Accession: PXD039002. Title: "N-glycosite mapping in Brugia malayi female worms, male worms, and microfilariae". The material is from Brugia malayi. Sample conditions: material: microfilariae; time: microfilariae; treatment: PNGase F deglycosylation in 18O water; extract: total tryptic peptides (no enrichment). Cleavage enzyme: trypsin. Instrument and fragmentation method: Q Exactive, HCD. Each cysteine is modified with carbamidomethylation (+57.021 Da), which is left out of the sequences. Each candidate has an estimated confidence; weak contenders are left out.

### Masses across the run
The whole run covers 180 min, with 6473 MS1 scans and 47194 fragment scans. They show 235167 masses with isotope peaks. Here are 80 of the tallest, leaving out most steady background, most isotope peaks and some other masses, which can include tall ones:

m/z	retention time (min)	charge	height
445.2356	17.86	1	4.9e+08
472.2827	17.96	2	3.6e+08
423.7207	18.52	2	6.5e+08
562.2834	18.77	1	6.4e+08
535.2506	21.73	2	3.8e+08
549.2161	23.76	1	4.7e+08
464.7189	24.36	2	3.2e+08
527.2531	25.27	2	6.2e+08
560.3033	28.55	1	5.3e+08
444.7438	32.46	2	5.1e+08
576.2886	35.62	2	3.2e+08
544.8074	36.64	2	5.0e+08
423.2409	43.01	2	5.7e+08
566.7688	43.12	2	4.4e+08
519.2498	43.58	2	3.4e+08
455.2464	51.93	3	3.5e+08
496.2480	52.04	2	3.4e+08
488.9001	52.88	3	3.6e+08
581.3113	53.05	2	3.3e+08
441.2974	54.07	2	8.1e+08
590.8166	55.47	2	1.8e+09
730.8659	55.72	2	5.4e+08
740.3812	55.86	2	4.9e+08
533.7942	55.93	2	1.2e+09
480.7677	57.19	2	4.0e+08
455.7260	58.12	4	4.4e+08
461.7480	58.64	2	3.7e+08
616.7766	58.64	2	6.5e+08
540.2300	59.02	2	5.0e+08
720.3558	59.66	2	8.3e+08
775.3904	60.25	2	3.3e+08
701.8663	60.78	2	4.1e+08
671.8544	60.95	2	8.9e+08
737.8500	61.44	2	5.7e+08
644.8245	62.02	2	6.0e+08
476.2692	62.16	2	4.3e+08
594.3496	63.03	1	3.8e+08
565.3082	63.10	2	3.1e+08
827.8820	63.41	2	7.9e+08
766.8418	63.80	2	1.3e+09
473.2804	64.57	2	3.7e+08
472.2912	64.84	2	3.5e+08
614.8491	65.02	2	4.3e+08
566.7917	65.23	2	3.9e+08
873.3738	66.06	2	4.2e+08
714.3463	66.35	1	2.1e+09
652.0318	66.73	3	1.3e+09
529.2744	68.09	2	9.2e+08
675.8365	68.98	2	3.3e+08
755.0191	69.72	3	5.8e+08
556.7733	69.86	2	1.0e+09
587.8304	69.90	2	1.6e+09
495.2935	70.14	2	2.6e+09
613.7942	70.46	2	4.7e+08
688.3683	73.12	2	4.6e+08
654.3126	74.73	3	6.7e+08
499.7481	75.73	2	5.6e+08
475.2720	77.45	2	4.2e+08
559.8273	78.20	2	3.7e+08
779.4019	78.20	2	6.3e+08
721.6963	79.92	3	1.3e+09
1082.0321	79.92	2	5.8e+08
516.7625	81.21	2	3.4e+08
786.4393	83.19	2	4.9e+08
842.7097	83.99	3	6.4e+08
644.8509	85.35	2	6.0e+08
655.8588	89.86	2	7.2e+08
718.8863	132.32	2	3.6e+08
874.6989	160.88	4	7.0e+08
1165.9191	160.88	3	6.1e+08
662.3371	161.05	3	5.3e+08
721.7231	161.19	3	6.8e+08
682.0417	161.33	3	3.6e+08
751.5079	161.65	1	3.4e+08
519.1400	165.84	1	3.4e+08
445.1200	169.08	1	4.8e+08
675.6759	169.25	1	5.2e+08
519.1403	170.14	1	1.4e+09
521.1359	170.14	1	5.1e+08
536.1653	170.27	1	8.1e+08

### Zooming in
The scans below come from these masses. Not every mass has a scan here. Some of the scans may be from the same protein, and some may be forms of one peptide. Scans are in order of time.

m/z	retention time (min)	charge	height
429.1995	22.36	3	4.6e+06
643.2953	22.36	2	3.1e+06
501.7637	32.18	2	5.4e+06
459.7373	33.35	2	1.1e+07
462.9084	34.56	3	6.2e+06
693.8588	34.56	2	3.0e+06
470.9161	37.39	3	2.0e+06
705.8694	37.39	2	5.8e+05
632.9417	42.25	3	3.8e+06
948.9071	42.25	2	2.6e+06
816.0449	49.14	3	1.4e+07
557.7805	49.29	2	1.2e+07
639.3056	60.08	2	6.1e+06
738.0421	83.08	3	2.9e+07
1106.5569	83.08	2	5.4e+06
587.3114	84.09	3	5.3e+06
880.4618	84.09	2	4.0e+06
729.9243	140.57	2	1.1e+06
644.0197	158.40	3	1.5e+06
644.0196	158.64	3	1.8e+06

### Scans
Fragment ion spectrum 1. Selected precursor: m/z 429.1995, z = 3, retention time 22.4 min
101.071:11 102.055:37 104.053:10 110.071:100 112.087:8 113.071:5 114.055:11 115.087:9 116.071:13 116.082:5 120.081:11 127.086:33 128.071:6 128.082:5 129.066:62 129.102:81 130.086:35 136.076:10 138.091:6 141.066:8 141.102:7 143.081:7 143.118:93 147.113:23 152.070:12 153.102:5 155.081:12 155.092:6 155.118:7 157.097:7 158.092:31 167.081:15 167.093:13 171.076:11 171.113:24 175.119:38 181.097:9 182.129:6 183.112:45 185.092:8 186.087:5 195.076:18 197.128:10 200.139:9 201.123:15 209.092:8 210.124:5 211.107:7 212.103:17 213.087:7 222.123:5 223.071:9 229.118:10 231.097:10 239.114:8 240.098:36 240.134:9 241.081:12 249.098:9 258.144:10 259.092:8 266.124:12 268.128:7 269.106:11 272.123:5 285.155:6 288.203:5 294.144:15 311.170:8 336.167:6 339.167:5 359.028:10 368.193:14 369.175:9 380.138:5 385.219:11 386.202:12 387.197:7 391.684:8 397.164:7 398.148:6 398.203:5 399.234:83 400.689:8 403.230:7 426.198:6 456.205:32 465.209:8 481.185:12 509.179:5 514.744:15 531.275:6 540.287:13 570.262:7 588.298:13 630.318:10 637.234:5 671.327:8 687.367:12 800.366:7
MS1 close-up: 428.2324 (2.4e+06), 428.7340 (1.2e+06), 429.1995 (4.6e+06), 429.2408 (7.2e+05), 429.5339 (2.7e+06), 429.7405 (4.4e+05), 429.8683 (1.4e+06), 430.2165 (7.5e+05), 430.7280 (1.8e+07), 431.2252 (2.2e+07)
Annotation: [(147.113, "y1 +K"), (138.091, "y2²⁺ +Q"), (403.230, "y3 +Q"), (540.287, "y4 +H"), (671.327, "y5 +M"), (336.167, "y5²⁺"), (800.366, "y6 +E"), (400.689, "y6²⁺"), (465.209, "y7²⁺ +E"), (514.744, "y8²⁺ +V"), (129.102, "y1-H2O"), (130.086, "y1-NH3"), (258.144, "y2-NH3"), (385.219, "y3-H2O"), (386.202, "y3-NH3"), (391.684, "y6-H2O²⁺"), (456.205, "y7-H2O²⁺"), (570.262, "y9-NH3²⁺"), (240.098, "b2-H2O"), (241.081, "b2-NH3"), (339.167, "b3-H2O"), (102.055, "a1"), (380.138, "EMH-H2O internal"), (397.164, "MHQ internal"), (398.148, "EMH internal"), (101.071, "immonium Q"), (104.053, "immonium M"), (110.071, "immonium H")]
Ranking:
#1 EQVEEMHQQK - 0.99
Protein: Protein dpy-30 homolog (bma-dpy-30, A0A0J9XYF2)

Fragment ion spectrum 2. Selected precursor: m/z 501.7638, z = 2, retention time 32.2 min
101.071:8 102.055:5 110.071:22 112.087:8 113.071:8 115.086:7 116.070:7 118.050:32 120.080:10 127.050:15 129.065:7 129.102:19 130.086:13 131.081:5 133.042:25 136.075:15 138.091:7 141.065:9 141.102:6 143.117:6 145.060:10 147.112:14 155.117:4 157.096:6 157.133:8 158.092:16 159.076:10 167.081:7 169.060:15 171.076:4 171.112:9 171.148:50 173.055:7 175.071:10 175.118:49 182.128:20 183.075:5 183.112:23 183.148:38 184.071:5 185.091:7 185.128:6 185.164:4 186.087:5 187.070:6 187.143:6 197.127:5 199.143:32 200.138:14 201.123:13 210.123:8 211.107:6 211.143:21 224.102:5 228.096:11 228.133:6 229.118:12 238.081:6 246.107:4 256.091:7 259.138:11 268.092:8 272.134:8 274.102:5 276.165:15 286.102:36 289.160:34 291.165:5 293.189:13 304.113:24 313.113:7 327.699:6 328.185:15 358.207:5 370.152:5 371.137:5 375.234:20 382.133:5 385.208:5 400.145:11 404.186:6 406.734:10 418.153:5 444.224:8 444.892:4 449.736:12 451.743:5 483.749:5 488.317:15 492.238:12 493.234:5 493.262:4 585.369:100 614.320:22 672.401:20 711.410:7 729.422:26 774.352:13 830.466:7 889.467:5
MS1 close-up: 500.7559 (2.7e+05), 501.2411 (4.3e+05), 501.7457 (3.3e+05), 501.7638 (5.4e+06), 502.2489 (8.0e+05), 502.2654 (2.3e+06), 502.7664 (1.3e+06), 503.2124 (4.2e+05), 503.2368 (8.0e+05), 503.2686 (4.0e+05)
Annotation: [(175.118, "y1 +R"), (276.165, "y2 +T"), (375.234, "y3 +V"), (488.317, "y4 +I"), (585.369, "y5 +P"), (293.189, "y5²⁺"), (672.401, "y6 +S"), (729.422, "y7 +G"), (830.466, "y8 +T"), (173.055, "b2 +GD"), (274.102, "b3 +T"), (418.153, "b5 +GS"), (158.092, "y1-NH3"), (259.138, "y2-NH3"), (358.207, "y3-NH3"), (327.699, "y6-H2O²⁺"), (711.410, "y7-H2O"), (406.734, "y8-H2O²⁺"), (256.091, "b3-H2O"), (313.113, "b4-H2O"), (400.145, "b5-H2O"), (145.060, "a2"), (246.107, "a3"), (112.087, "immonium R-NH3")]
Ranking:
#1 GDTGSPIVTR - 0.99
Protein: BMA-TDP-1 (Bma-tdp-1, A0A0K0JD55)

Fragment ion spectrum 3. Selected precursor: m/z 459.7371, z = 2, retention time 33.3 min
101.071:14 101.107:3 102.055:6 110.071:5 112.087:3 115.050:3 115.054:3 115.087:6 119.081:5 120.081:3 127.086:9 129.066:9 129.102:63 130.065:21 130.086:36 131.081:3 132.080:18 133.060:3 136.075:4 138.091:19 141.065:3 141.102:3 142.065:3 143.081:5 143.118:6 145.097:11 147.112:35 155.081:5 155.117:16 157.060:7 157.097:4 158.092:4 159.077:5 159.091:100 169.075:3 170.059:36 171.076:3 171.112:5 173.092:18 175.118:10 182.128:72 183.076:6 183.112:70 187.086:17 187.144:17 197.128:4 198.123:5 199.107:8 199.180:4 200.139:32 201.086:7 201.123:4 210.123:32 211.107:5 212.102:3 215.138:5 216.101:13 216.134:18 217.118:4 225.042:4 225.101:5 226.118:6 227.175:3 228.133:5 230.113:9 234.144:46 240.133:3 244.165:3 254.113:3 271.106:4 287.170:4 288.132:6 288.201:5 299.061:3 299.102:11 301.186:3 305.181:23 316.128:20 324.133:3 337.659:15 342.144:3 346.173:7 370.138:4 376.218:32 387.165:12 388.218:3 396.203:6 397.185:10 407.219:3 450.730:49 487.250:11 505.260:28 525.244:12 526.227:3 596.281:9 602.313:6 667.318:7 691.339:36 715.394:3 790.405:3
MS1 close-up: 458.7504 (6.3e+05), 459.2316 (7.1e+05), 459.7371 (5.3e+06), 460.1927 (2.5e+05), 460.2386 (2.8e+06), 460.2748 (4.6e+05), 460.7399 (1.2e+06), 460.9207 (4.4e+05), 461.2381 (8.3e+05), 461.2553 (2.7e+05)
Annotation: [(147.112, "y1 +K"), (234.144, "y2 +S"), (305.181, "y3 +A"), (376.218, "y4 +A"), (505.260, "y5 +E"), (691.339, "y6 +W"), (346.173, "y6²⁺"), (790.405, "y7 +V"), (228.133, "b2 +QV"), (129.102, "y1-H2O"), (130.086, "y1-NH3"), (216.134, "y2-H2O"), (217.118, "y2-NH3"), (287.170, "y3-H2O"), (487.250, "y5-H2O"), (337.659, "y6-NH3²⁺"), (210.123, "b2-H2O"), (211.107, "b2-NH3"), (396.203, "b3-H2O"), (397.185, "b3-NH3"), (525.244, "b4-H2O"), (526.227, "b4-NH3"), (596.281, "b5-H2O"), (667.318, "b6-H2O"), (101.071, "a1"), (200.139, "a2"), (450.730, "prec-H2O²⁺"), (115.087, "AA-CO internal"), (131.081, "AS-CO internal"), (141.065, "AS-H2O internal"), (143.081, "AA internal"), (159.077, "AS internal"), (173.092, "EA-CO internal"), (183.076, "EA-H2O internal"), (201.086, "EA internal"), (212.102, "AAS-H2O internal"), (230.113, "AAS internal"), (288.132, "WE-CO internal"), (316.128, "WE internal"), (387.165, "WEA internal"), (101.107, "immonium K"), (102.055, "immonium E"), (159.091, "immonium W")]
Ranking:
#1 QVWEAASK - 0.99
Protein: a variant or close relative of Asparagine--tRNA ligase, cytoplasmic (Bma-nars-1.6, A0A4E9FJW9)

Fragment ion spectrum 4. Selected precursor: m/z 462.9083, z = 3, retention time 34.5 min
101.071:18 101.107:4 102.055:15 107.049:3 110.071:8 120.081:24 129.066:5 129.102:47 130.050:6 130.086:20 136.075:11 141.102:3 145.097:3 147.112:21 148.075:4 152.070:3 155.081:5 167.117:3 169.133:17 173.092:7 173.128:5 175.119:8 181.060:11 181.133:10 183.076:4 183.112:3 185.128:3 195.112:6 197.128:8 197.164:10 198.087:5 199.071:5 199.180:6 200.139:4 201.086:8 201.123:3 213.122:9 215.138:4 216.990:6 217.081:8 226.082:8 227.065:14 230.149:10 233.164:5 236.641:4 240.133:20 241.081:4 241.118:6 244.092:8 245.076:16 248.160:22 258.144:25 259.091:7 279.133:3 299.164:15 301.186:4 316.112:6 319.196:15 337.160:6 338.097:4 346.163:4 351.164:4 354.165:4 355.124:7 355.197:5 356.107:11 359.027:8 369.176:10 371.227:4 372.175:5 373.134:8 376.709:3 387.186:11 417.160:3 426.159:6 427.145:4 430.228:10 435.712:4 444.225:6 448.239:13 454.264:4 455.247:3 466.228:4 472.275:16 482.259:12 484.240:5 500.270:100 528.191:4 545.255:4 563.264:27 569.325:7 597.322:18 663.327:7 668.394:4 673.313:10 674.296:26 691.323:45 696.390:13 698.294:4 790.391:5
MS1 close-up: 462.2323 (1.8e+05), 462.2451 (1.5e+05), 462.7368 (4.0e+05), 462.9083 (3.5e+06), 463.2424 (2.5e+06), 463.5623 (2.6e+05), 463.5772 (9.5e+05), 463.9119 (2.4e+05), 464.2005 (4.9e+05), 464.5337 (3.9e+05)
Annotation: [(147.112, "y1 +K"), (248.160, "y2 +T"), (319.196, "y3 +A"), (448.239, "y4 +E"), (563.264, "y5 +D"), (691.323, "y6 +Q"), (346.163, "y6²⁺"), (790.391, "y7 +V"), (444.225, "y8²⁺ +P"), (258.144, "b2 +KE"), (387.186, "b3 +E"), (500.270, "b4 +I"), (597.322, "b5 +P"), (299.164, "b5²⁺"), (696.390, "b6 +V"), (129.102, "y1-H2O"), (130.086, "y1-NH3"), (301.186, "y3-H2O"), (430.228, "y4-H2O"), (545.255, "y5-H2O"), (673.313, "y6-H2O"), (674.296, "y6-NH3"), (337.160, "y6-H2O²⁺"), (435.712, "y8-NH3²⁺"), (240.133, "b2-H2O"), (241.118, "b2-NH3"), (369.176, "b3-H2O"), (482.259, "b4-H2O"), (101.107, "a1"), (230.149, "a2"), (472.275, "a4"), (569.325, "a5"), (668.394, "a6"), (145.097, "AT-CO internal"), (155.081, "AT-H2O internal"), (169.133, "PV-CO internal"), (173.092, "AT internal"), (183.076, "EA-H2O internal"), (197.128, "PV internal"), (201.086, "EA internal"), (217.081, "DE-CO internal"), (227.065, "DE-H2O internal"), (241.081, "EE-H2O internal"), (244.092, "QD internal"), (245.076, "DE internal"), (259.091, "EE internal"), (316.112, "DEA internal"), (354.165, "EEI-H2O internal"), (355.124, "QDE-H2O internal"), (372.175, "EEI internal"), (373.134, "QDE internal"), (417.160, "DEAT internal"), (101.071, "immonium Q"), (102.055, "immonium E")]
Ranking:
#1 KEEIPVQDEATK - 0.99
Protein: Protein dpy-30 homolog (bma-dpy-30, A0A0J9XYF2)

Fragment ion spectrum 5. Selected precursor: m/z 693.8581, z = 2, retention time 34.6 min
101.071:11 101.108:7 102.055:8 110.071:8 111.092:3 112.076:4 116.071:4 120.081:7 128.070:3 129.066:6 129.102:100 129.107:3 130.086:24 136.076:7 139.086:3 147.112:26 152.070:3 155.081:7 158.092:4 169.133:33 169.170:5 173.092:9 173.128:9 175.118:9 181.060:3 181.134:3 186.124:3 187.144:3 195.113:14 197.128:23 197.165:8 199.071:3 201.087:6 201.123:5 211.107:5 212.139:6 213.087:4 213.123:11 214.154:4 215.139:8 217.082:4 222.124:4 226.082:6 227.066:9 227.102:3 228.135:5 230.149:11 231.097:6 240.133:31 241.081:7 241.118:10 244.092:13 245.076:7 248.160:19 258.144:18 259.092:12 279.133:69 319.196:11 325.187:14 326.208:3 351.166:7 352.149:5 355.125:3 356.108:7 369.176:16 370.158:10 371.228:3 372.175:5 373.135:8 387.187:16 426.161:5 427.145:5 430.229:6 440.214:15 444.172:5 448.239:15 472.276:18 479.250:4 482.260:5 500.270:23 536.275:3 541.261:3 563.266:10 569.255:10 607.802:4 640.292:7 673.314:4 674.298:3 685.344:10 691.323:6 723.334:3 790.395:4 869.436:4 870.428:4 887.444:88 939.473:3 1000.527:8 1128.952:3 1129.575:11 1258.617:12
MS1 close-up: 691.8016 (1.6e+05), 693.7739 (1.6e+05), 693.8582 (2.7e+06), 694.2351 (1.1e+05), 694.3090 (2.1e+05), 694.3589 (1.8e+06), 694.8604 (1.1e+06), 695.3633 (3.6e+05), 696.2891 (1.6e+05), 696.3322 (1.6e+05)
The same neutral mass as scan 4, at another charge and at about the same time. Shared peaks include that scan's b4, y1, y2, y3, y4, y5, y6 and y7.
Annotation: [(147.112, "y1 +K"), (248.160, "y2 +T"), (319.196, "y3 +A"), (448.239, "y4 +E"), (563.266, "y5 +D"), (691.323, "y6 +Q"), (790.395, "y7 +V"), (887.444, "y8 +P"), (1000.527, "y9 +I"), (1129.575, "y10 +E"), (1258.617, "y11 +E"), (258.144, "b2 +KE"), (387.187, "b3 +E"), (500.270, "b4 +I"), (939.473, "b8"), (129.102, "y1-H2O"), (130.086, "y1-NH3"), (430.229, "y4-H2O"), (673.314, "y6-H2O"), (674.298, "y6-NH3"), (869.436, "y8-H2O"), (240.133, "b2-H2O"), (241.118, "b2-NH3"), (369.176, "b3-H2O"), (370.158, "b3-NH3"), (482.260, "b4-H2O"), (101.108, "a1"), (230.149, "a2"), (472.276, "a4"), (685.344, "prec-NH3²⁺"), (325.187, "PVQ internal"), (355.125, "QDE-H2O internal"), (372.175, "EEI internal"), (373.135, "QDE internal"), (440.214, "PVQD internal"), (444.172, "QDEA internal"), (569.255, "PVQDE internal"), (640.292, "PVQDEA internal"), (101.071, "immonium Q"), (102.055, "immonium E")]
Ranking:
#1 KEEIPVQDEATK - 0.99
Protein: Protein dpy-30 homolog (bma-dpy-30, A0A0J9XYF2)

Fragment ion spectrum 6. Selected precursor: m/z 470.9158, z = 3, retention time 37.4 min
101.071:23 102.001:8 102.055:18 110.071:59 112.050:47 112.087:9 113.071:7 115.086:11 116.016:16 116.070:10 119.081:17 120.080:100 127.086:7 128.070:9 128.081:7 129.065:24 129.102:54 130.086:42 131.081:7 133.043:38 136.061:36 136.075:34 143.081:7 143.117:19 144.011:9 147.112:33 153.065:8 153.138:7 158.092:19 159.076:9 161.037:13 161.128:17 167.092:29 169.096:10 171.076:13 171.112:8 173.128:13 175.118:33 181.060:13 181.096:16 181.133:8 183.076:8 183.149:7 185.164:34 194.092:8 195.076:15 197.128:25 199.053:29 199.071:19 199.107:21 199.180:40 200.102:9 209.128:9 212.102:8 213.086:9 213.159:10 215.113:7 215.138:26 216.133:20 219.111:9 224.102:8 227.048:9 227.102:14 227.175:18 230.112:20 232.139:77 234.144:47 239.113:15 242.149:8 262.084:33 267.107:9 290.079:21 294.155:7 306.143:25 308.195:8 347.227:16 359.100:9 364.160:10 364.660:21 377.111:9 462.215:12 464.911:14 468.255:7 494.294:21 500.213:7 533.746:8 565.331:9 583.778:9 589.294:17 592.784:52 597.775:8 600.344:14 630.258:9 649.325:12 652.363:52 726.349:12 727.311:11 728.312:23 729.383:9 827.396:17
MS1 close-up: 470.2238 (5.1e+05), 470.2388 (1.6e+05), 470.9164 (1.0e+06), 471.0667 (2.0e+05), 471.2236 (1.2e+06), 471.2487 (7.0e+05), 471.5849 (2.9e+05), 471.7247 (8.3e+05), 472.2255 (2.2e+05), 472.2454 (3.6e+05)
Annotation: [(175.118, "y1 +R"), (232.139, "y2 +G"), (589.294, "y5 +EID"), (726.349, "y6 +H"), (827.396, "y7 +T"), (592.784, "y10²⁺ +TQQ"), (649.325, "y11²⁺ +L"), (227.175, "b2 +IL"), (158.092, "y1-NH3"), (215.113, "y2-NH3"), (533.746, "y9-NH3²⁺"), (583.778, "y10-H2O²⁺"), (199.180, "a2"), (464.911, "prec-H2O³⁺"), (101.071, "immonium Q"), (102.055, "immonium E"), (110.071, "immonium H"), (112.087, "immonium R-NH3")]
Ranking:
#1 ILTQQTHEIDGR - 0.99
Protein: BMA-TDP-1 (Bma-tdp-1, A0A0K0JD55)

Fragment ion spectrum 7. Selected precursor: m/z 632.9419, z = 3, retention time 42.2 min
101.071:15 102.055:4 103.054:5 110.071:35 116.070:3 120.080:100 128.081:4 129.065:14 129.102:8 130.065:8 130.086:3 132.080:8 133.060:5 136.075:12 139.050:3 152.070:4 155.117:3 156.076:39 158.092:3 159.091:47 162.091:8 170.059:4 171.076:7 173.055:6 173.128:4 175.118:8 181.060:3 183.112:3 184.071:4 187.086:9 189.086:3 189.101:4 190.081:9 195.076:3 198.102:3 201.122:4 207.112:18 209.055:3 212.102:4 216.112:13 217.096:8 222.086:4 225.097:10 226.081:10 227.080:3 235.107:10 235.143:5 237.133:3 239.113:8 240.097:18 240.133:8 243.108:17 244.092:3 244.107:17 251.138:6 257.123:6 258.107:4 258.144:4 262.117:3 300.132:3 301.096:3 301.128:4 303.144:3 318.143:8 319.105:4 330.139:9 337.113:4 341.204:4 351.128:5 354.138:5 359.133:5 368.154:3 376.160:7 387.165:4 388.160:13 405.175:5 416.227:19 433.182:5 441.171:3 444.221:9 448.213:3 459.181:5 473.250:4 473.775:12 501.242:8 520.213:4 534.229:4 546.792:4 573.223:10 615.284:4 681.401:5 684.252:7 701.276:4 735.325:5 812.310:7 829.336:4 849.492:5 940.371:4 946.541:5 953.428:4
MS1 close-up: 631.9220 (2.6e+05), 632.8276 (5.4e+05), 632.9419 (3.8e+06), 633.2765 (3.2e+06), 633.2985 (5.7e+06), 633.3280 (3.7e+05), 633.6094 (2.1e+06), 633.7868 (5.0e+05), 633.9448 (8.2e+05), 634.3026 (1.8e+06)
Annotation: [(156.076, "y1 +H"), (243.108, "y2 +S"), (330.139, "y3 +S"), (459.181, "y4 +E"), (573.223, "y5 +N"), (701.276, "y6 +Q"), (829.336, "y7 +Q"), (235.107, "b2 +FS"), (225.097, "y2-H2O"), (441.171, "y4-H2O"), (684.252, "y6-NH3"), (812.310, "y7-NH3"), (940.371, "y8-NH3"), (534.229, "y9-H2O²⁺"), (217.096, "b2-H2O"), (318.143, "b3-H2O"), (405.175, "b4-H2O"), (207.112, "a2"), (101.071, "immonium Q"), (102.055, "immonium E"), (110.071, "immonium H"), (120.080, "immonium F")]
Ranking:
#1 FSTSFNQQQQQNESSH - 0.99
Protein: Protein dpy-30 homolog (bma-dpy-30, A0A0J9XYF2)

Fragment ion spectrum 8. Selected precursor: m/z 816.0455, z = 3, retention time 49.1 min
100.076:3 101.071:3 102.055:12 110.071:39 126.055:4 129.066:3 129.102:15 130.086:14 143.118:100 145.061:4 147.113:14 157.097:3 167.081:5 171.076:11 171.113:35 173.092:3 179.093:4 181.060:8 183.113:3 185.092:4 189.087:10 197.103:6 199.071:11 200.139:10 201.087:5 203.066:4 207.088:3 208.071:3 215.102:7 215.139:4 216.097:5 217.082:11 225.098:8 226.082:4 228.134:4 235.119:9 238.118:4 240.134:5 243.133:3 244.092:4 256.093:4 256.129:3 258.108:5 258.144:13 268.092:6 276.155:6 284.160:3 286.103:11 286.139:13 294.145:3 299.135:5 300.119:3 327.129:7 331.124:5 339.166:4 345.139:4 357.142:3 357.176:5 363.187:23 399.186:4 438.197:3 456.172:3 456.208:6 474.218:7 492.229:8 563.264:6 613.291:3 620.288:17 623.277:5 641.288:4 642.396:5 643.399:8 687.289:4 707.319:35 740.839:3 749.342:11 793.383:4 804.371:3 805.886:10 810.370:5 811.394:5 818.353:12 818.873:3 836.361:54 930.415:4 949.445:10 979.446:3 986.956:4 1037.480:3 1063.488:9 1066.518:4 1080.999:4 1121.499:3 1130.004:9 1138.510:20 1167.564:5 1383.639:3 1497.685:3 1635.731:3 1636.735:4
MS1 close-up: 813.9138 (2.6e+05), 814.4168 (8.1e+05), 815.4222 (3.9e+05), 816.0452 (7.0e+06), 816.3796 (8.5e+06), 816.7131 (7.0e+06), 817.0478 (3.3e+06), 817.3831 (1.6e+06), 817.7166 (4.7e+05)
Annotation: [(147.113, "y1 +K"), (276.155, "y2 +E"), (363.187, "y3 +S"), (492.229, "y4 +E"), (563.264, "y5 +A"), (620.288, "y6 +G"), (707.319, "y7 +S"), (836.361, "y8 +E"), (949.445, "y9 +I"), (1063.488, "y10 +N"), (1635.731, "y16"), (930.415, "y18²⁺ +SH"), (986.956, "y19²⁺ +L"), (1037.480, "y20²⁺ +T"), (1080.999, "y21²⁺ +S"), (1138.510, "y22²⁺ +D"), (171.113, "b2 +AV"), (286.139, "b3 +D"), (474.218, "b5 +ST"), (811.394, "b8 +LSH"), (1066.518, "b11 +PSA"), (1167.564, "b12 +T"), (1383.639, "b14 +SE"), (1497.685, "b15 +N"), (749.342, "b15²⁺"), (805.886, "b16²⁺ +I"), (129.102, "y1-H2O"), (130.086, "y1-NH3"), (173.092, "y3-H2O²⁺"), (818.353, "y8-H2O"), (1130.004, "y22-NH3²⁺"), (456.208, "b5-H2O"), (793.383, "b8-H2O"), (143.118, "a2"), (258.144, "a3"), (810.370, "prec-NH3³⁺"), (101.071, "GA-CO internal"), (129.066, "GA internal"), (145.061, "SG internal"), (157.097, "PS-CO internal"), (167.081, "PS-H2O internal"), (171.076, "ST-H2O internal"), (185.092, "PS internal"), (189.087, "ST internal"), (197.103, "SH-CO internal"), (199.071, "SE-H2O internal"), (200.139, "NI-CO internal"), (201.087, "AE internal"), (203.066, "DS internal"), (207.088, "SH-H2O internal"), (215.102, "VD internal"), (215.139, "TL internal"), (216.097, "SGA internal"), (217.082, "SE internal"), (225.098, "SH internal"), (226.082, "EN-H2O internal"), (228.134, "NI internal"), (235.119, "HP internal"), (238.118, "PSA-H2O internal"), (243.133, "IE internal"), (244.092, "EN internal"), (256.129, "PSA internal"), (258.108, "GAE internal"), (331.124, "SEN internal"), (339.166, "ENI-H2O internal"), (345.139, "ESGA internal"), (357.176, "ENI internal"), (102.055, "immonium E"), (110.071, "immonium H"), (1636.735, "y16 isotope")]
Ranking:
#1 AVDSTLSHPSATSENIESGAESEK - 0.99
Protein: Protein dpy-30 homolog (bma-dpy-30, A0A0J9XYF2)

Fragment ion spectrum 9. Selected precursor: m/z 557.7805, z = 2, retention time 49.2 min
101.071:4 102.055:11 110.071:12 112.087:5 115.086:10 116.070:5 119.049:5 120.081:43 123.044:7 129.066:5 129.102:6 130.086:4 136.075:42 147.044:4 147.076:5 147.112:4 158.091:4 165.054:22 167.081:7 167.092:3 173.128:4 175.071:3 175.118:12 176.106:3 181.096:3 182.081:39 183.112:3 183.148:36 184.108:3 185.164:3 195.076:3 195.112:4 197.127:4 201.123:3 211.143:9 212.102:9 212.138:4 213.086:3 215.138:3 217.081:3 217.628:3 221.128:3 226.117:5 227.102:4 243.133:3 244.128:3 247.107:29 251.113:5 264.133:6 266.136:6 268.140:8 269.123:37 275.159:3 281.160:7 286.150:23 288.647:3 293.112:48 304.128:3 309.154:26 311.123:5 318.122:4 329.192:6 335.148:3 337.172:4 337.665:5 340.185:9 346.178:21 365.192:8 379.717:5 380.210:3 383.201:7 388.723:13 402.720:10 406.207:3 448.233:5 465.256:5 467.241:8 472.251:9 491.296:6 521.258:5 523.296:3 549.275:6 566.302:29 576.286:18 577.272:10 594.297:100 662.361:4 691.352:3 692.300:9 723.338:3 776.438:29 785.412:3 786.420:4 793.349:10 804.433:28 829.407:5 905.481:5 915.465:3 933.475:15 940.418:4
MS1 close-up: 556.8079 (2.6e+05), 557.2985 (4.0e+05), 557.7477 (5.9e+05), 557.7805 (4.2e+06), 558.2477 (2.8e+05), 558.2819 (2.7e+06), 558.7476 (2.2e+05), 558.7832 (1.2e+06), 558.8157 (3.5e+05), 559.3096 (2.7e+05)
Annotation: [(182.081, "y1 +Y"), (311.123, "y2 +E"), (521.258, "y4 +PI"), (829.407, "y7 +PPN"), (286.150, "b2 +ER"), (383.201, "b3 +P"), (594.297, "b5 +PN"), (691.352, "b6 +P"), (346.178, "b6²⁺"), (804.433, "b7 +I"), (402.720, "b7²⁺"), (933.475, "b8 +E"), (467.241, "b8²⁺"), (293.112, "y2-H2O"), (268.140, "b2-H2O"), (269.123, "b2-NH3"), (365.192, "b3-H2O"), (576.286, "b5-H2O"), (577.272, "b5-NH3"), (288.647, "b5-H2O²⁺"), (337.172, "b6-H2O²⁺"), (337.665, "b6-NH3²⁺"), (786.420, "b7-H2O"), (915.465, "b8-H2O"), (102.055, "a1"), (566.302, "a5"), (776.438, "a7"), (905.481, "a8"), (183.148, "PI-CO internal"), (184.108, "PN-CO internal"), (195.112, "PP internal"), (211.143, "PI internal"), (212.102, "PN internal"), (215.138, "IE-CO internal"), (243.133, "IE internal"), (309.154, "PPN internal"), (340.185, "PIE internal"), (406.207, "PPNP internal"), (465.256, "RPPN internal"), (112.087, "immonium R-NH3"), (136.075, "immonium Y")]
Ranking:
#1 ERPPNPIEY - 0.99
Protein: Protein dpy-30 homolog (bma-dpy-30, A0A0J9XYF2)

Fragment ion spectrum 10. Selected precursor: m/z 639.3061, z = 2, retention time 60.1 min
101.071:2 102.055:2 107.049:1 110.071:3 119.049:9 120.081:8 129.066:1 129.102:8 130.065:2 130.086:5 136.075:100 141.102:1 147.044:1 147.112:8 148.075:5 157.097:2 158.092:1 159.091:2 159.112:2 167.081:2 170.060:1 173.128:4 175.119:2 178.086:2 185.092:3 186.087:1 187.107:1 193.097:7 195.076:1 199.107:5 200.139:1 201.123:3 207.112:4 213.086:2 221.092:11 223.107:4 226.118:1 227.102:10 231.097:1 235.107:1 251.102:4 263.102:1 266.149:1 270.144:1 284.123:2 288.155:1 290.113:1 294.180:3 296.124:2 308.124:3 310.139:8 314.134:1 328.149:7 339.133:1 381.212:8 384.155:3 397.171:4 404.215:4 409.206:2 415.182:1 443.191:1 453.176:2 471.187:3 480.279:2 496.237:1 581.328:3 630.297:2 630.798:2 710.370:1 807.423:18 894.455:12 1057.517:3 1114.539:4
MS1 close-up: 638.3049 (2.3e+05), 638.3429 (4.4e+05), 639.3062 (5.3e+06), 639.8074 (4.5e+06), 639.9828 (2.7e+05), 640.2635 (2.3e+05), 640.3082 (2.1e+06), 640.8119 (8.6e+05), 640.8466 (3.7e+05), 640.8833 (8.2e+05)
Annotation: [(147.112, "y1 +K"), (294.180, "y2 +F"), (381.212, "y3 +S"), (480.279, "y4 +V"), (581.328, "y5 +T"), (710.370, "y6 +E"), (807.423, "y7 +P"), (404.215, "y7²⁺"), (894.455, "y8 +S"), (1057.517, "y9 +Y"), (1114.539, "y10 +G"), (221.092, "b2 +YG"), (384.155, "b3 +Y"), (471.187, "b4 +S"), (129.102, "y1-H2O"), (130.086, "y1-NH3"), (453.176, "b4-H2O"), (193.097, "a2"), (443.191, "a4"), (630.297, "prec-H2O²⁺"), (630.798, "prec-NH3²⁺"), (157.097, "SP-CO internal"), (159.112, "VS-CO internal"), (167.081, "SP-H2O internal"), (173.128, "TV-CO internal"), (185.092, "SP internal"), (187.107, "VS internal"), (199.107, "PE-CO internal"), (201.123, "TV internal"), (207.112, "SF-CO internal"), (213.086, "ET-H2O internal"), (223.107, "YS-CO internal"), (227.102, "PE internal"), (231.097, "ET internal"), (235.107, "SF internal"), (251.102, "YS internal"), (270.144, "TVS-H2O internal"), (288.155, "TVS internal"), (290.113, "GYS-H2O internal"), (296.124, "SPE-H2O internal"), (308.124, "GYS internal"), (310.139, "PET-H2O internal"), (314.134, "SPE internal"), (328.149, "PET internal"), (415.182, "SPET internal"), (102.055, "immonium E"), (120.081, "immonium F"), (136.075, "immonium Y")]
Ranking:
#1 YGYSPETVSFK - 0.99
Protein: BMA-TDP-1 (Bma-tdp-1, A0A0K0JD55)

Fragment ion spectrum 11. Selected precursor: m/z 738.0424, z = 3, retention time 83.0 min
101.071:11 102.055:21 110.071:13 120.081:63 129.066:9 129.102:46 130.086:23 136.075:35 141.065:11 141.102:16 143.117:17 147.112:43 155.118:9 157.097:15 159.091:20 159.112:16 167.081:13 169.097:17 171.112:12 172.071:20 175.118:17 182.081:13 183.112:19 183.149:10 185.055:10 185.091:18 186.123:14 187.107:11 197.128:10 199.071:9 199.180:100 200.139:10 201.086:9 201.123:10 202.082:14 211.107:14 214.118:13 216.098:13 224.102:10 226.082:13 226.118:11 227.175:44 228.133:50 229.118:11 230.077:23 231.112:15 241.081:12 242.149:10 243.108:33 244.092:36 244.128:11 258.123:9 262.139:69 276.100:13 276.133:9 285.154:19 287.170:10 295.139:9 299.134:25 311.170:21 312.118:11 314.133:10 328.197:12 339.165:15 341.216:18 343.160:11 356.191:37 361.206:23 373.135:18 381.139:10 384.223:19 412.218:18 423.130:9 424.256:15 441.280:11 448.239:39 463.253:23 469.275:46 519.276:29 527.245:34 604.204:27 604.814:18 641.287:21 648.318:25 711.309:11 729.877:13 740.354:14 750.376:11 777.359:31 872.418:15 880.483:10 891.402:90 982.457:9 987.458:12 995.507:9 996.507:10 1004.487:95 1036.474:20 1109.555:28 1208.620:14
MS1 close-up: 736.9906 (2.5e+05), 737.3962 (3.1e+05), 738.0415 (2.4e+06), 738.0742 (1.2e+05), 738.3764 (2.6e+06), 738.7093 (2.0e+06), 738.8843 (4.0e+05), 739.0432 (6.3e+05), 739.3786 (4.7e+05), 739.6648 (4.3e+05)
Annotation: [(147.112, "y1 +K"), (262.139, "y2 +D"), (361.206, "y3 +V"), (448.239, "y4 +S"), (519.276, "y5 +A"), (648.318, "y6 +E"), (777.359, "y7 +E"), (891.402, "y8 +N"), (1004.487, "y9 +L"), (872.418, "y17²⁺"), (227.175, "b2 +II"), (469.275, "b5 +GNA"), (880.483, "b10"), (995.507, "b11 +D"), (1109.555, "b12 +N"), (1208.620, "b13 +V"), (129.102, "y1-H2O"), (130.086, "y1-NH3"), (244.128, "y2-H2O"), (987.458, "y9-NH3"), (750.376, "b9-NH3"), (199.180, "a2"), (441.280, "a5"), (202.082, "SGG internal"), (228.133, "GGI internal"), (243.108, "GNA internal"), (285.154, "IGN internal"), (299.134, "PSGG internal"), (343.160, "IDN internal"), (356.191, "IGNA internal"), (373.135, "NEE internal"), (412.218, "PSGGI internal"), (527.245, "PSGGID internal"), (102.055, "immonium E"), (996.507, "b11 isotope")]
Ranking:
#1 IIGNAPSGGIDNVLNEEASVDK - 0.99
Protein: a variant or close relative of Asparagine--tRNA ligase, cytoplasmic (Bma-nars-1.6, A0A4E9FJW9)

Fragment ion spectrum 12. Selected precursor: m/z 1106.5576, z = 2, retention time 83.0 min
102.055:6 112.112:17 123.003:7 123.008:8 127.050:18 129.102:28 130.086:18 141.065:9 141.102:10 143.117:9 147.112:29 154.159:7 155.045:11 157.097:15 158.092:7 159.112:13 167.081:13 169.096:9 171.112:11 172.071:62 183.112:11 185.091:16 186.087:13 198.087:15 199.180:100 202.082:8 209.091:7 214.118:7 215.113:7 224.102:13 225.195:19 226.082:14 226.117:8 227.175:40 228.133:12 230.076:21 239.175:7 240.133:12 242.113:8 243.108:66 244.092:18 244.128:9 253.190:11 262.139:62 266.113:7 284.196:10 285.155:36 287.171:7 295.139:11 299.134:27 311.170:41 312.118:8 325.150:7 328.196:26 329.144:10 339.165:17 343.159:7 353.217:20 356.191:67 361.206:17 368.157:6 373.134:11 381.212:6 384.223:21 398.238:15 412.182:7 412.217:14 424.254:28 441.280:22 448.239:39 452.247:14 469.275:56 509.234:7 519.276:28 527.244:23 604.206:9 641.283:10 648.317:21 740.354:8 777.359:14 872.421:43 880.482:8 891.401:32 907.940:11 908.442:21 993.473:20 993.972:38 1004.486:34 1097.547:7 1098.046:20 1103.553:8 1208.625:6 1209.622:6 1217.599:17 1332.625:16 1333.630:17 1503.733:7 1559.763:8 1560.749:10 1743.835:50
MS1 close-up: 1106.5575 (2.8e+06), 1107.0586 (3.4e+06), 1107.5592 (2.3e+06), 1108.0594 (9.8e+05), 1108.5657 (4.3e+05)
The same neutral mass as scan 11, in a different charge state and at about the same time. Recurring here: that scan's y3, y4, y5, y6, y7, y8, y9 and y17²⁺.
Annotation: [(147.112, "y1 +K"), (262.139, "y2 +D"), (361.206, "y3 +V"), (448.239, "y4 +S"), (519.276, "y5 +A"), (648.317, "y6 +E"), (777.359, "y7 +E"), (891.401, "y8 +N"), (1004.486, "y9 +L"), (1103.553, "y10 +V"), (1217.599, "y11 +N"), (1332.625, "y12 +D"), (1559.763, "y15 +GGI"), (1743.835, "y17 +PS"), (872.421, "y17²⁺"), (907.940, "y18²⁺ +A"), (993.473, "y20²⁺ +GN"), (227.175, "b2 +II"), (284.196, "b3 +G"), (398.238, "b4 +N"), (469.275, "b5 +A"), (880.482, "b10"), (1208.625, "b13 +DNV"), (129.102, "y1-H2O"), (130.086, "y1-NH3"), (244.128, "y2-H2O"), (381.212, "b4-NH3"), (452.247, "b5-NH3"), (199.180, "a2"), (441.280, "a5"), (1097.547, "prec-H2O²⁺"), (1098.046, "prec-NH3²⁺"), (141.102, "AP-CO internal"), (143.117, "IG-CO internal"), (157.097, "PS-CO internal"), (158.092, "NA-CO internal"), (167.081, "PS-H2O internal"), (169.096, "AP internal"), (171.112, "IG internal"), (172.071, "GN internal"), (185.091, "PS internal"), (186.087, "NA internal"), (202.082, "SGG internal"), (214.118, "NV internal"), (224.102, "PSG-H2O internal"), (226.082, "NE-H2O internal"), (228.133, "LN internal"), (230.076, "DN internal"), (242.113, "PSG internal"), (243.108, "GNA internal"), (244.092, "NE internal"), (285.155, "IGN internal"), (299.134, "PSGG internal"), (329.144, "DNV internal"), (343.159, "IDN internal"), (356.191, "IGNA internal"), (373.134, "NEE internal"), (412.217, "PSGGI internal"), (527.244, "PSGGID internal"), (102.055, "immonium E"), (908.442, "y18²⁺ isotope"), (993.972, "y20²⁺ isotope"), (1209.622, "b13 isotope"), (1333.630, "y12 isotope")]
Ranking:
#1 IIGNAPSGGIDNVLNEEASVDK - 0.99
Protein: a variant or close relative of Asparagine--tRNA ligase, cytoplasmic (Bma-nars-1.6, A0A4E9FJW9)

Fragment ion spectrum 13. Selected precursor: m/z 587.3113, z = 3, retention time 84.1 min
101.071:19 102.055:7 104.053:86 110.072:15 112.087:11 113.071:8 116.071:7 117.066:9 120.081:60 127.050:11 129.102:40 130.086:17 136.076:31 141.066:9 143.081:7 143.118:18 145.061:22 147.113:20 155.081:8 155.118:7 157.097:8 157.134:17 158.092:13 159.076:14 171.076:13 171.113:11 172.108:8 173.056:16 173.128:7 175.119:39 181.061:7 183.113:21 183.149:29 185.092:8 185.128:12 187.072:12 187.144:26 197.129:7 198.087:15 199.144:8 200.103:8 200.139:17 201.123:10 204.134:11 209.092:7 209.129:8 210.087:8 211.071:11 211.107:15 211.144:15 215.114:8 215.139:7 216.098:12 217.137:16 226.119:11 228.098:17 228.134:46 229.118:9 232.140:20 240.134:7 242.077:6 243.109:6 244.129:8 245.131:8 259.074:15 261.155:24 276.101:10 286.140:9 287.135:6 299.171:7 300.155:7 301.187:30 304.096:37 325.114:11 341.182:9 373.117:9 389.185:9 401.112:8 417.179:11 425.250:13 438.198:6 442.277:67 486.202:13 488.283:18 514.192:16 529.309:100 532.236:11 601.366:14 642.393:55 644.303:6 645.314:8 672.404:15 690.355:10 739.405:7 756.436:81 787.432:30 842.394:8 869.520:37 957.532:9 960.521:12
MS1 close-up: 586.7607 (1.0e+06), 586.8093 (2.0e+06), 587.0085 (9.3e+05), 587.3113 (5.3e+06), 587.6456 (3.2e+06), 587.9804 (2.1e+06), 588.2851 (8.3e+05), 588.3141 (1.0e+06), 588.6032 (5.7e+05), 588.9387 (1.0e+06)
Annotation: [(147.113, "y1 +K"), (261.155, "y2 +N"), (488.283, "y4 +NL"), (601.366, "y5 +L"), (301.187, "y5²⁺"), (672.404, "y6 +A"), (787.432, "y7 +D"), (957.532, "y9 +GL"), (145.061, "b2 +SG"), (532.236, "b6"), (645.314, "b7 +L"), (129.102, "y1-H2O"), (130.086, "y1-NH3"), (244.129, "y2-NH3"), (127.050, "b2-H2O"), (228.098, "b3-H2O"), (842.394, "b10-H2O"), (117.066, "a2"), (101.071, "immonium Q")]
Ranking:
#1 SGTSQALASGLDALNLNK - 0.99
Protein: BMA-TDP-1 (Bma-tdp-1, A0A0K0JD55)

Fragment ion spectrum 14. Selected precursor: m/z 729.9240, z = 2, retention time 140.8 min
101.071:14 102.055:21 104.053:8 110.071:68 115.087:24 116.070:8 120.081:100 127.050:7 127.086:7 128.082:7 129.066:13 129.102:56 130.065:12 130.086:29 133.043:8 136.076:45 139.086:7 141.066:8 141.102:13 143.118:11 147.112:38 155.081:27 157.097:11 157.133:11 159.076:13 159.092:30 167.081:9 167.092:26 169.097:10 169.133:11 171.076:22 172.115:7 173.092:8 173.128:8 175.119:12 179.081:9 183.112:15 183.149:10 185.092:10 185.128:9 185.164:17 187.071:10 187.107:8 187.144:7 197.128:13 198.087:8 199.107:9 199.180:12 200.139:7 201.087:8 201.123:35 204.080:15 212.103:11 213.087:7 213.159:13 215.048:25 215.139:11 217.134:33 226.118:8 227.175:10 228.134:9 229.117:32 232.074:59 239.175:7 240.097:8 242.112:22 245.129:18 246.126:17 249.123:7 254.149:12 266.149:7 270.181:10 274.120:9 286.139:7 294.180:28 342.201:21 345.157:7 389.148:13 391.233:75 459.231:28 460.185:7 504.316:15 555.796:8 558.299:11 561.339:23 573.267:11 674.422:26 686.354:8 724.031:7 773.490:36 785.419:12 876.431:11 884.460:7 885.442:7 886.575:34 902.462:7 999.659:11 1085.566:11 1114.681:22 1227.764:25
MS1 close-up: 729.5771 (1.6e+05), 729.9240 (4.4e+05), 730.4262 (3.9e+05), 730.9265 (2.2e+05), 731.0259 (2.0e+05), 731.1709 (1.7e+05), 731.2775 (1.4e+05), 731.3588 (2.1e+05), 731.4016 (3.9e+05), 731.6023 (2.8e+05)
Annotation: [(147.112, "y1 +K"), (294.180, "y2 +F"), (391.233, "y3 +P"), (504.316, "y4 +L"), (561.339, "y5 +G"), (674.422, "y6 +L"), (773.490, "y7 +V"), (886.575, "y8 +I"), (999.659, "y9 +L"), (1114.681, "y10 +D"), (1227.764, "y11 +I"), (232.074, "b2 +AC"), (345.157, "b3 +I"), (460.185, "b4 +D"), (573.267, "b5 +L"), (686.354, "b6 +I"), (785.419, "b7 +V"), (129.102, "y1-H2O"), (130.086, "y1-NH3"), (204.080, "a2"), (270.181, "VLG internal"), (342.201, "IDL internal"), (389.148, "CID internal"), (120.081, "immonium F"), (133.043, "immonium C(cam)")]
Ranking:
#1 ACIDLIVLGLPFK - 0.99
Protein: BMA-TDP-1 (Bma-tdp-1, A0A0K0JD55)

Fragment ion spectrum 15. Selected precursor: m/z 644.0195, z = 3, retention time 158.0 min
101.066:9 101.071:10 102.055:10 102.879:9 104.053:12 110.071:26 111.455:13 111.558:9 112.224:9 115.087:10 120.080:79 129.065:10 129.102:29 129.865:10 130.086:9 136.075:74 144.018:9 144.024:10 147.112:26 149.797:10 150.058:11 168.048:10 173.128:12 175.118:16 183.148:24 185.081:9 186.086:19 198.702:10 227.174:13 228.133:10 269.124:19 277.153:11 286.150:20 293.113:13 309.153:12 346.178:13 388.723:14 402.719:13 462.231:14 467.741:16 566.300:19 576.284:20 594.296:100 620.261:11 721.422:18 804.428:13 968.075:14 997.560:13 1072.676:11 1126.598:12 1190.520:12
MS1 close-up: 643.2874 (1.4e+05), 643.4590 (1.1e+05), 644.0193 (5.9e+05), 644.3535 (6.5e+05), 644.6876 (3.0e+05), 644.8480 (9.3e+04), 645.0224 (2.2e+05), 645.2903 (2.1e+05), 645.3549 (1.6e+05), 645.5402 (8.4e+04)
Relative to scan 9, this peptide measures about 815.49 Da heavier. Recurring here: that scan's b2, b5, b6²⁺, b7 and b7²⁺. Shifted by that mass: scan 9's y1 to 997.560 (y8 here), y2 to 1126.598 (y9 here).
Annotation: [(147.112, "y1 +K"), (721.422, "y6"), (997.560, "y8 +YL"), (1126.598, "y9 +E"), (286.150, "b2 +ER"), (594.296, "b5 +PPN"), (346.178, "b6²⁺ +P"), (804.428, "b7 +I"), (402.719, "b7²⁺"), (129.102, "y1-H2O"), (130.086, "y1-NH3"), (269.124, "b2-NH3"), (576.284, "b5-H2O"), (102.055, "a1"), (566.300, "a5"), (309.153, "PPN internal"), (462.231, "YLAN internal"), (136.075, "immonium Y")]
Ranking:
#1 ERPPNPIEYLANYLLK - 0.90
Protein: Protein dpy-30 homolog (bma-dpy-30, A0A0J9XYF2)

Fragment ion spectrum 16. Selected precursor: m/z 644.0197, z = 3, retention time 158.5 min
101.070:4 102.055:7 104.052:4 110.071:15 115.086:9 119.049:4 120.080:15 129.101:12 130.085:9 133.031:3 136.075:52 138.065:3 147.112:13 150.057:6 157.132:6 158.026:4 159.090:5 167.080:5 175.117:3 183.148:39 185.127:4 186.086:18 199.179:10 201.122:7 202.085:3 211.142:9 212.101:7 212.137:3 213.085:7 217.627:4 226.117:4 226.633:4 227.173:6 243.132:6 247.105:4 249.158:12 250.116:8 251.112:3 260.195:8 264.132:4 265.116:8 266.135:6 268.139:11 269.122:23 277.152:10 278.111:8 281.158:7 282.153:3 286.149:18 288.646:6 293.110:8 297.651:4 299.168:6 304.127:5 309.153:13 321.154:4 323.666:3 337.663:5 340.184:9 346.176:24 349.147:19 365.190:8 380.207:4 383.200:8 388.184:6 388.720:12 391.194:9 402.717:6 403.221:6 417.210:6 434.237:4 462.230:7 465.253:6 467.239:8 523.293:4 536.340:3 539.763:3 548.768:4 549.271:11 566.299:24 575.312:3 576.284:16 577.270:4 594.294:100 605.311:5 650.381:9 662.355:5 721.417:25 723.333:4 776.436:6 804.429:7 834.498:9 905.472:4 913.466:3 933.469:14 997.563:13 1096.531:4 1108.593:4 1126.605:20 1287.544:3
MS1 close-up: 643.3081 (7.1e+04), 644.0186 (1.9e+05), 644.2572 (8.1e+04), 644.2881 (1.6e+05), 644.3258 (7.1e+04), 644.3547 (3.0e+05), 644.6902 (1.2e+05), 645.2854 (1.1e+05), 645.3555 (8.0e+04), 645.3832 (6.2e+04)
Same precursor as scan 15. The peaks in common include that scan's b5, b6²⁺, b7, b7²⁺, y1, y6, y8 and y9.
Annotation: [(147.112, "y1 +K"), (260.195, "y2 +L"), (536.340, "y4 +YL"), (650.381, "y5 +N"), (721.417, "y6 +A"), (834.498, "y7 +L"), (997.563, "y8 +Y"), (1126.605, "y9 +E"), (286.149, "b2 +ER"), (383.200, "b3 +P"), (594.294, "b5 +PN"), (297.651, "b5²⁺"), (346.176, "b6²⁺ +P"), (804.429, "b7 +I"), (402.717, "b7²⁺"), (933.469, "b8 +E"), (467.239, "b8²⁺"), (1096.531, "b9 +Y"), (548.768, "b9²⁺"), (605.311, "b10²⁺ +L"), (129.101, "y1-H2O"), (130.085, "y1-NH3"), (1108.593, "y9-H2O"), (268.139, "b2-H2O"), (269.122, "b2-NH3"), (365.190, "b3-H2O"), (576.284, "b5-H2O"), (577.270, "b5-NH3"), (288.646, "b5-H2O²⁺"), (337.663, "b6-NH3²⁺"), (539.763, "b9-H2O²⁺"), (102.055, "a1"), (566.299, "a5"), (776.436, "a7"), (905.472, "a8"), (157.132, "LA-CO internal"), (183.148, "PI-CO internal"), (185.127, "LA internal"), (186.086, "AN internal"), (199.179, "LL-CO internal"), (211.142, "PI internal"), (212.101, "PN internal"), (227.173, "LL internal"), (243.132, "IE internal"), (249.158, "YL-CO internal"), (250.116, "NY-CO internal"), (265.116, "EY-CO internal"), (277.152, "YL internal"), (278.111, "NY internal"), (293.110, "EY internal"), (299.168, "LAN internal"), (309.153, "PPN internal"), (340.184, "PIE internal"), (349.147, "ANY internal"), (391.194, "NYL internal"), (462.230, "YLAN internal"), (465.253, "RPPN internal"), (136.075, "immonium Y"), (403.221, "b7²⁺ isotope")]
Ranking:
#1 ERPPNPIEYLANYLLK - 0.99
Protein: Protein dpy-30 homolog (bma-dpy-30, A0A0J9XYF2)

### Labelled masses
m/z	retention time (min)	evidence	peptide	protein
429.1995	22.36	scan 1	EQVEEMHQQK	bma-dpy-30
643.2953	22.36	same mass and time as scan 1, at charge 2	EQVEEMHQQK	bma-dpy-30
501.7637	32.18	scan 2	GDTGSPIVTR	Bma-tdp-1
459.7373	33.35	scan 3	QVWEAASK	a variant or close relative of Bma-nars-1.6
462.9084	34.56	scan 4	KEEIPVQDEATK	bma-dpy-30
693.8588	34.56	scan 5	KEEIPVQDEATK	bma-dpy-30
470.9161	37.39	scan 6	ILTQQTHEIDGR	Bma-tdp-1
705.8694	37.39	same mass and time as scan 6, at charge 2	ILTQQTHEIDGR	Bma-tdp-1
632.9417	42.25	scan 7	FSTSFNQQQQQNESSH	bma-dpy-30
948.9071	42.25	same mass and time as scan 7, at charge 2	FSTSFNQQQQQNESSH	bma-dpy-30
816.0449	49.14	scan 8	AVDSTLSHPSATSENIESGAESEK	bma-dpy-30
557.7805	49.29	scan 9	ERPPNPIEY	bma-dpy-30
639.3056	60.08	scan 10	YGYSPETVSFK	Bma-tdp-1
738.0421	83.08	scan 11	IIGNAPSGGIDNVLNEEASVDK	a variant or close relative of Bma-nars-1.6
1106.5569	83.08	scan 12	IIGNAPSGGIDNVLNEEASVDK	a variant or close relative of Bma-nars-1.6
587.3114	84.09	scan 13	SGTSQALASGLDALNLNK	Bma-tdp-1
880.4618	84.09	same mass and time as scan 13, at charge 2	SGTSQALASGLDALNLNK	Bma-tdp-1
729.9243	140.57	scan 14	ACIDLIVLGLPFK	Bma-tdp-1
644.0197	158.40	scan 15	ERPPNPIEYLANYLLK	bma-dpy-30
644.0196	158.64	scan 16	ERPPNPIEYLANYLLK	bma-dpy-30

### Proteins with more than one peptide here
- Scans 1, 4, 5, 7, 8, 9, 15 and 16: 6 peptides of Protein dpy-30 homolog (bma-dpy-30, A0A0J9XYF2). These scans cover residues 19-28, 34-69, 116-131 and 136-151 of its 151 residues.
- Scans 2, 6, 10, 13 and 14: 5 peptides of BMA-TDP-1 (Bma-tdp-1, A0A0K0JD55). These scans cover residues 161-173, 219-230, 241-250, 359-369 and 421-438 of its 478 residues.
- Scans 3, 11 and 12: 2 peptides of Asparagine--tRNA ligase, cytoplasmic (Bma-nars-1.6, A0A4E9FJW9) or of its close relatives.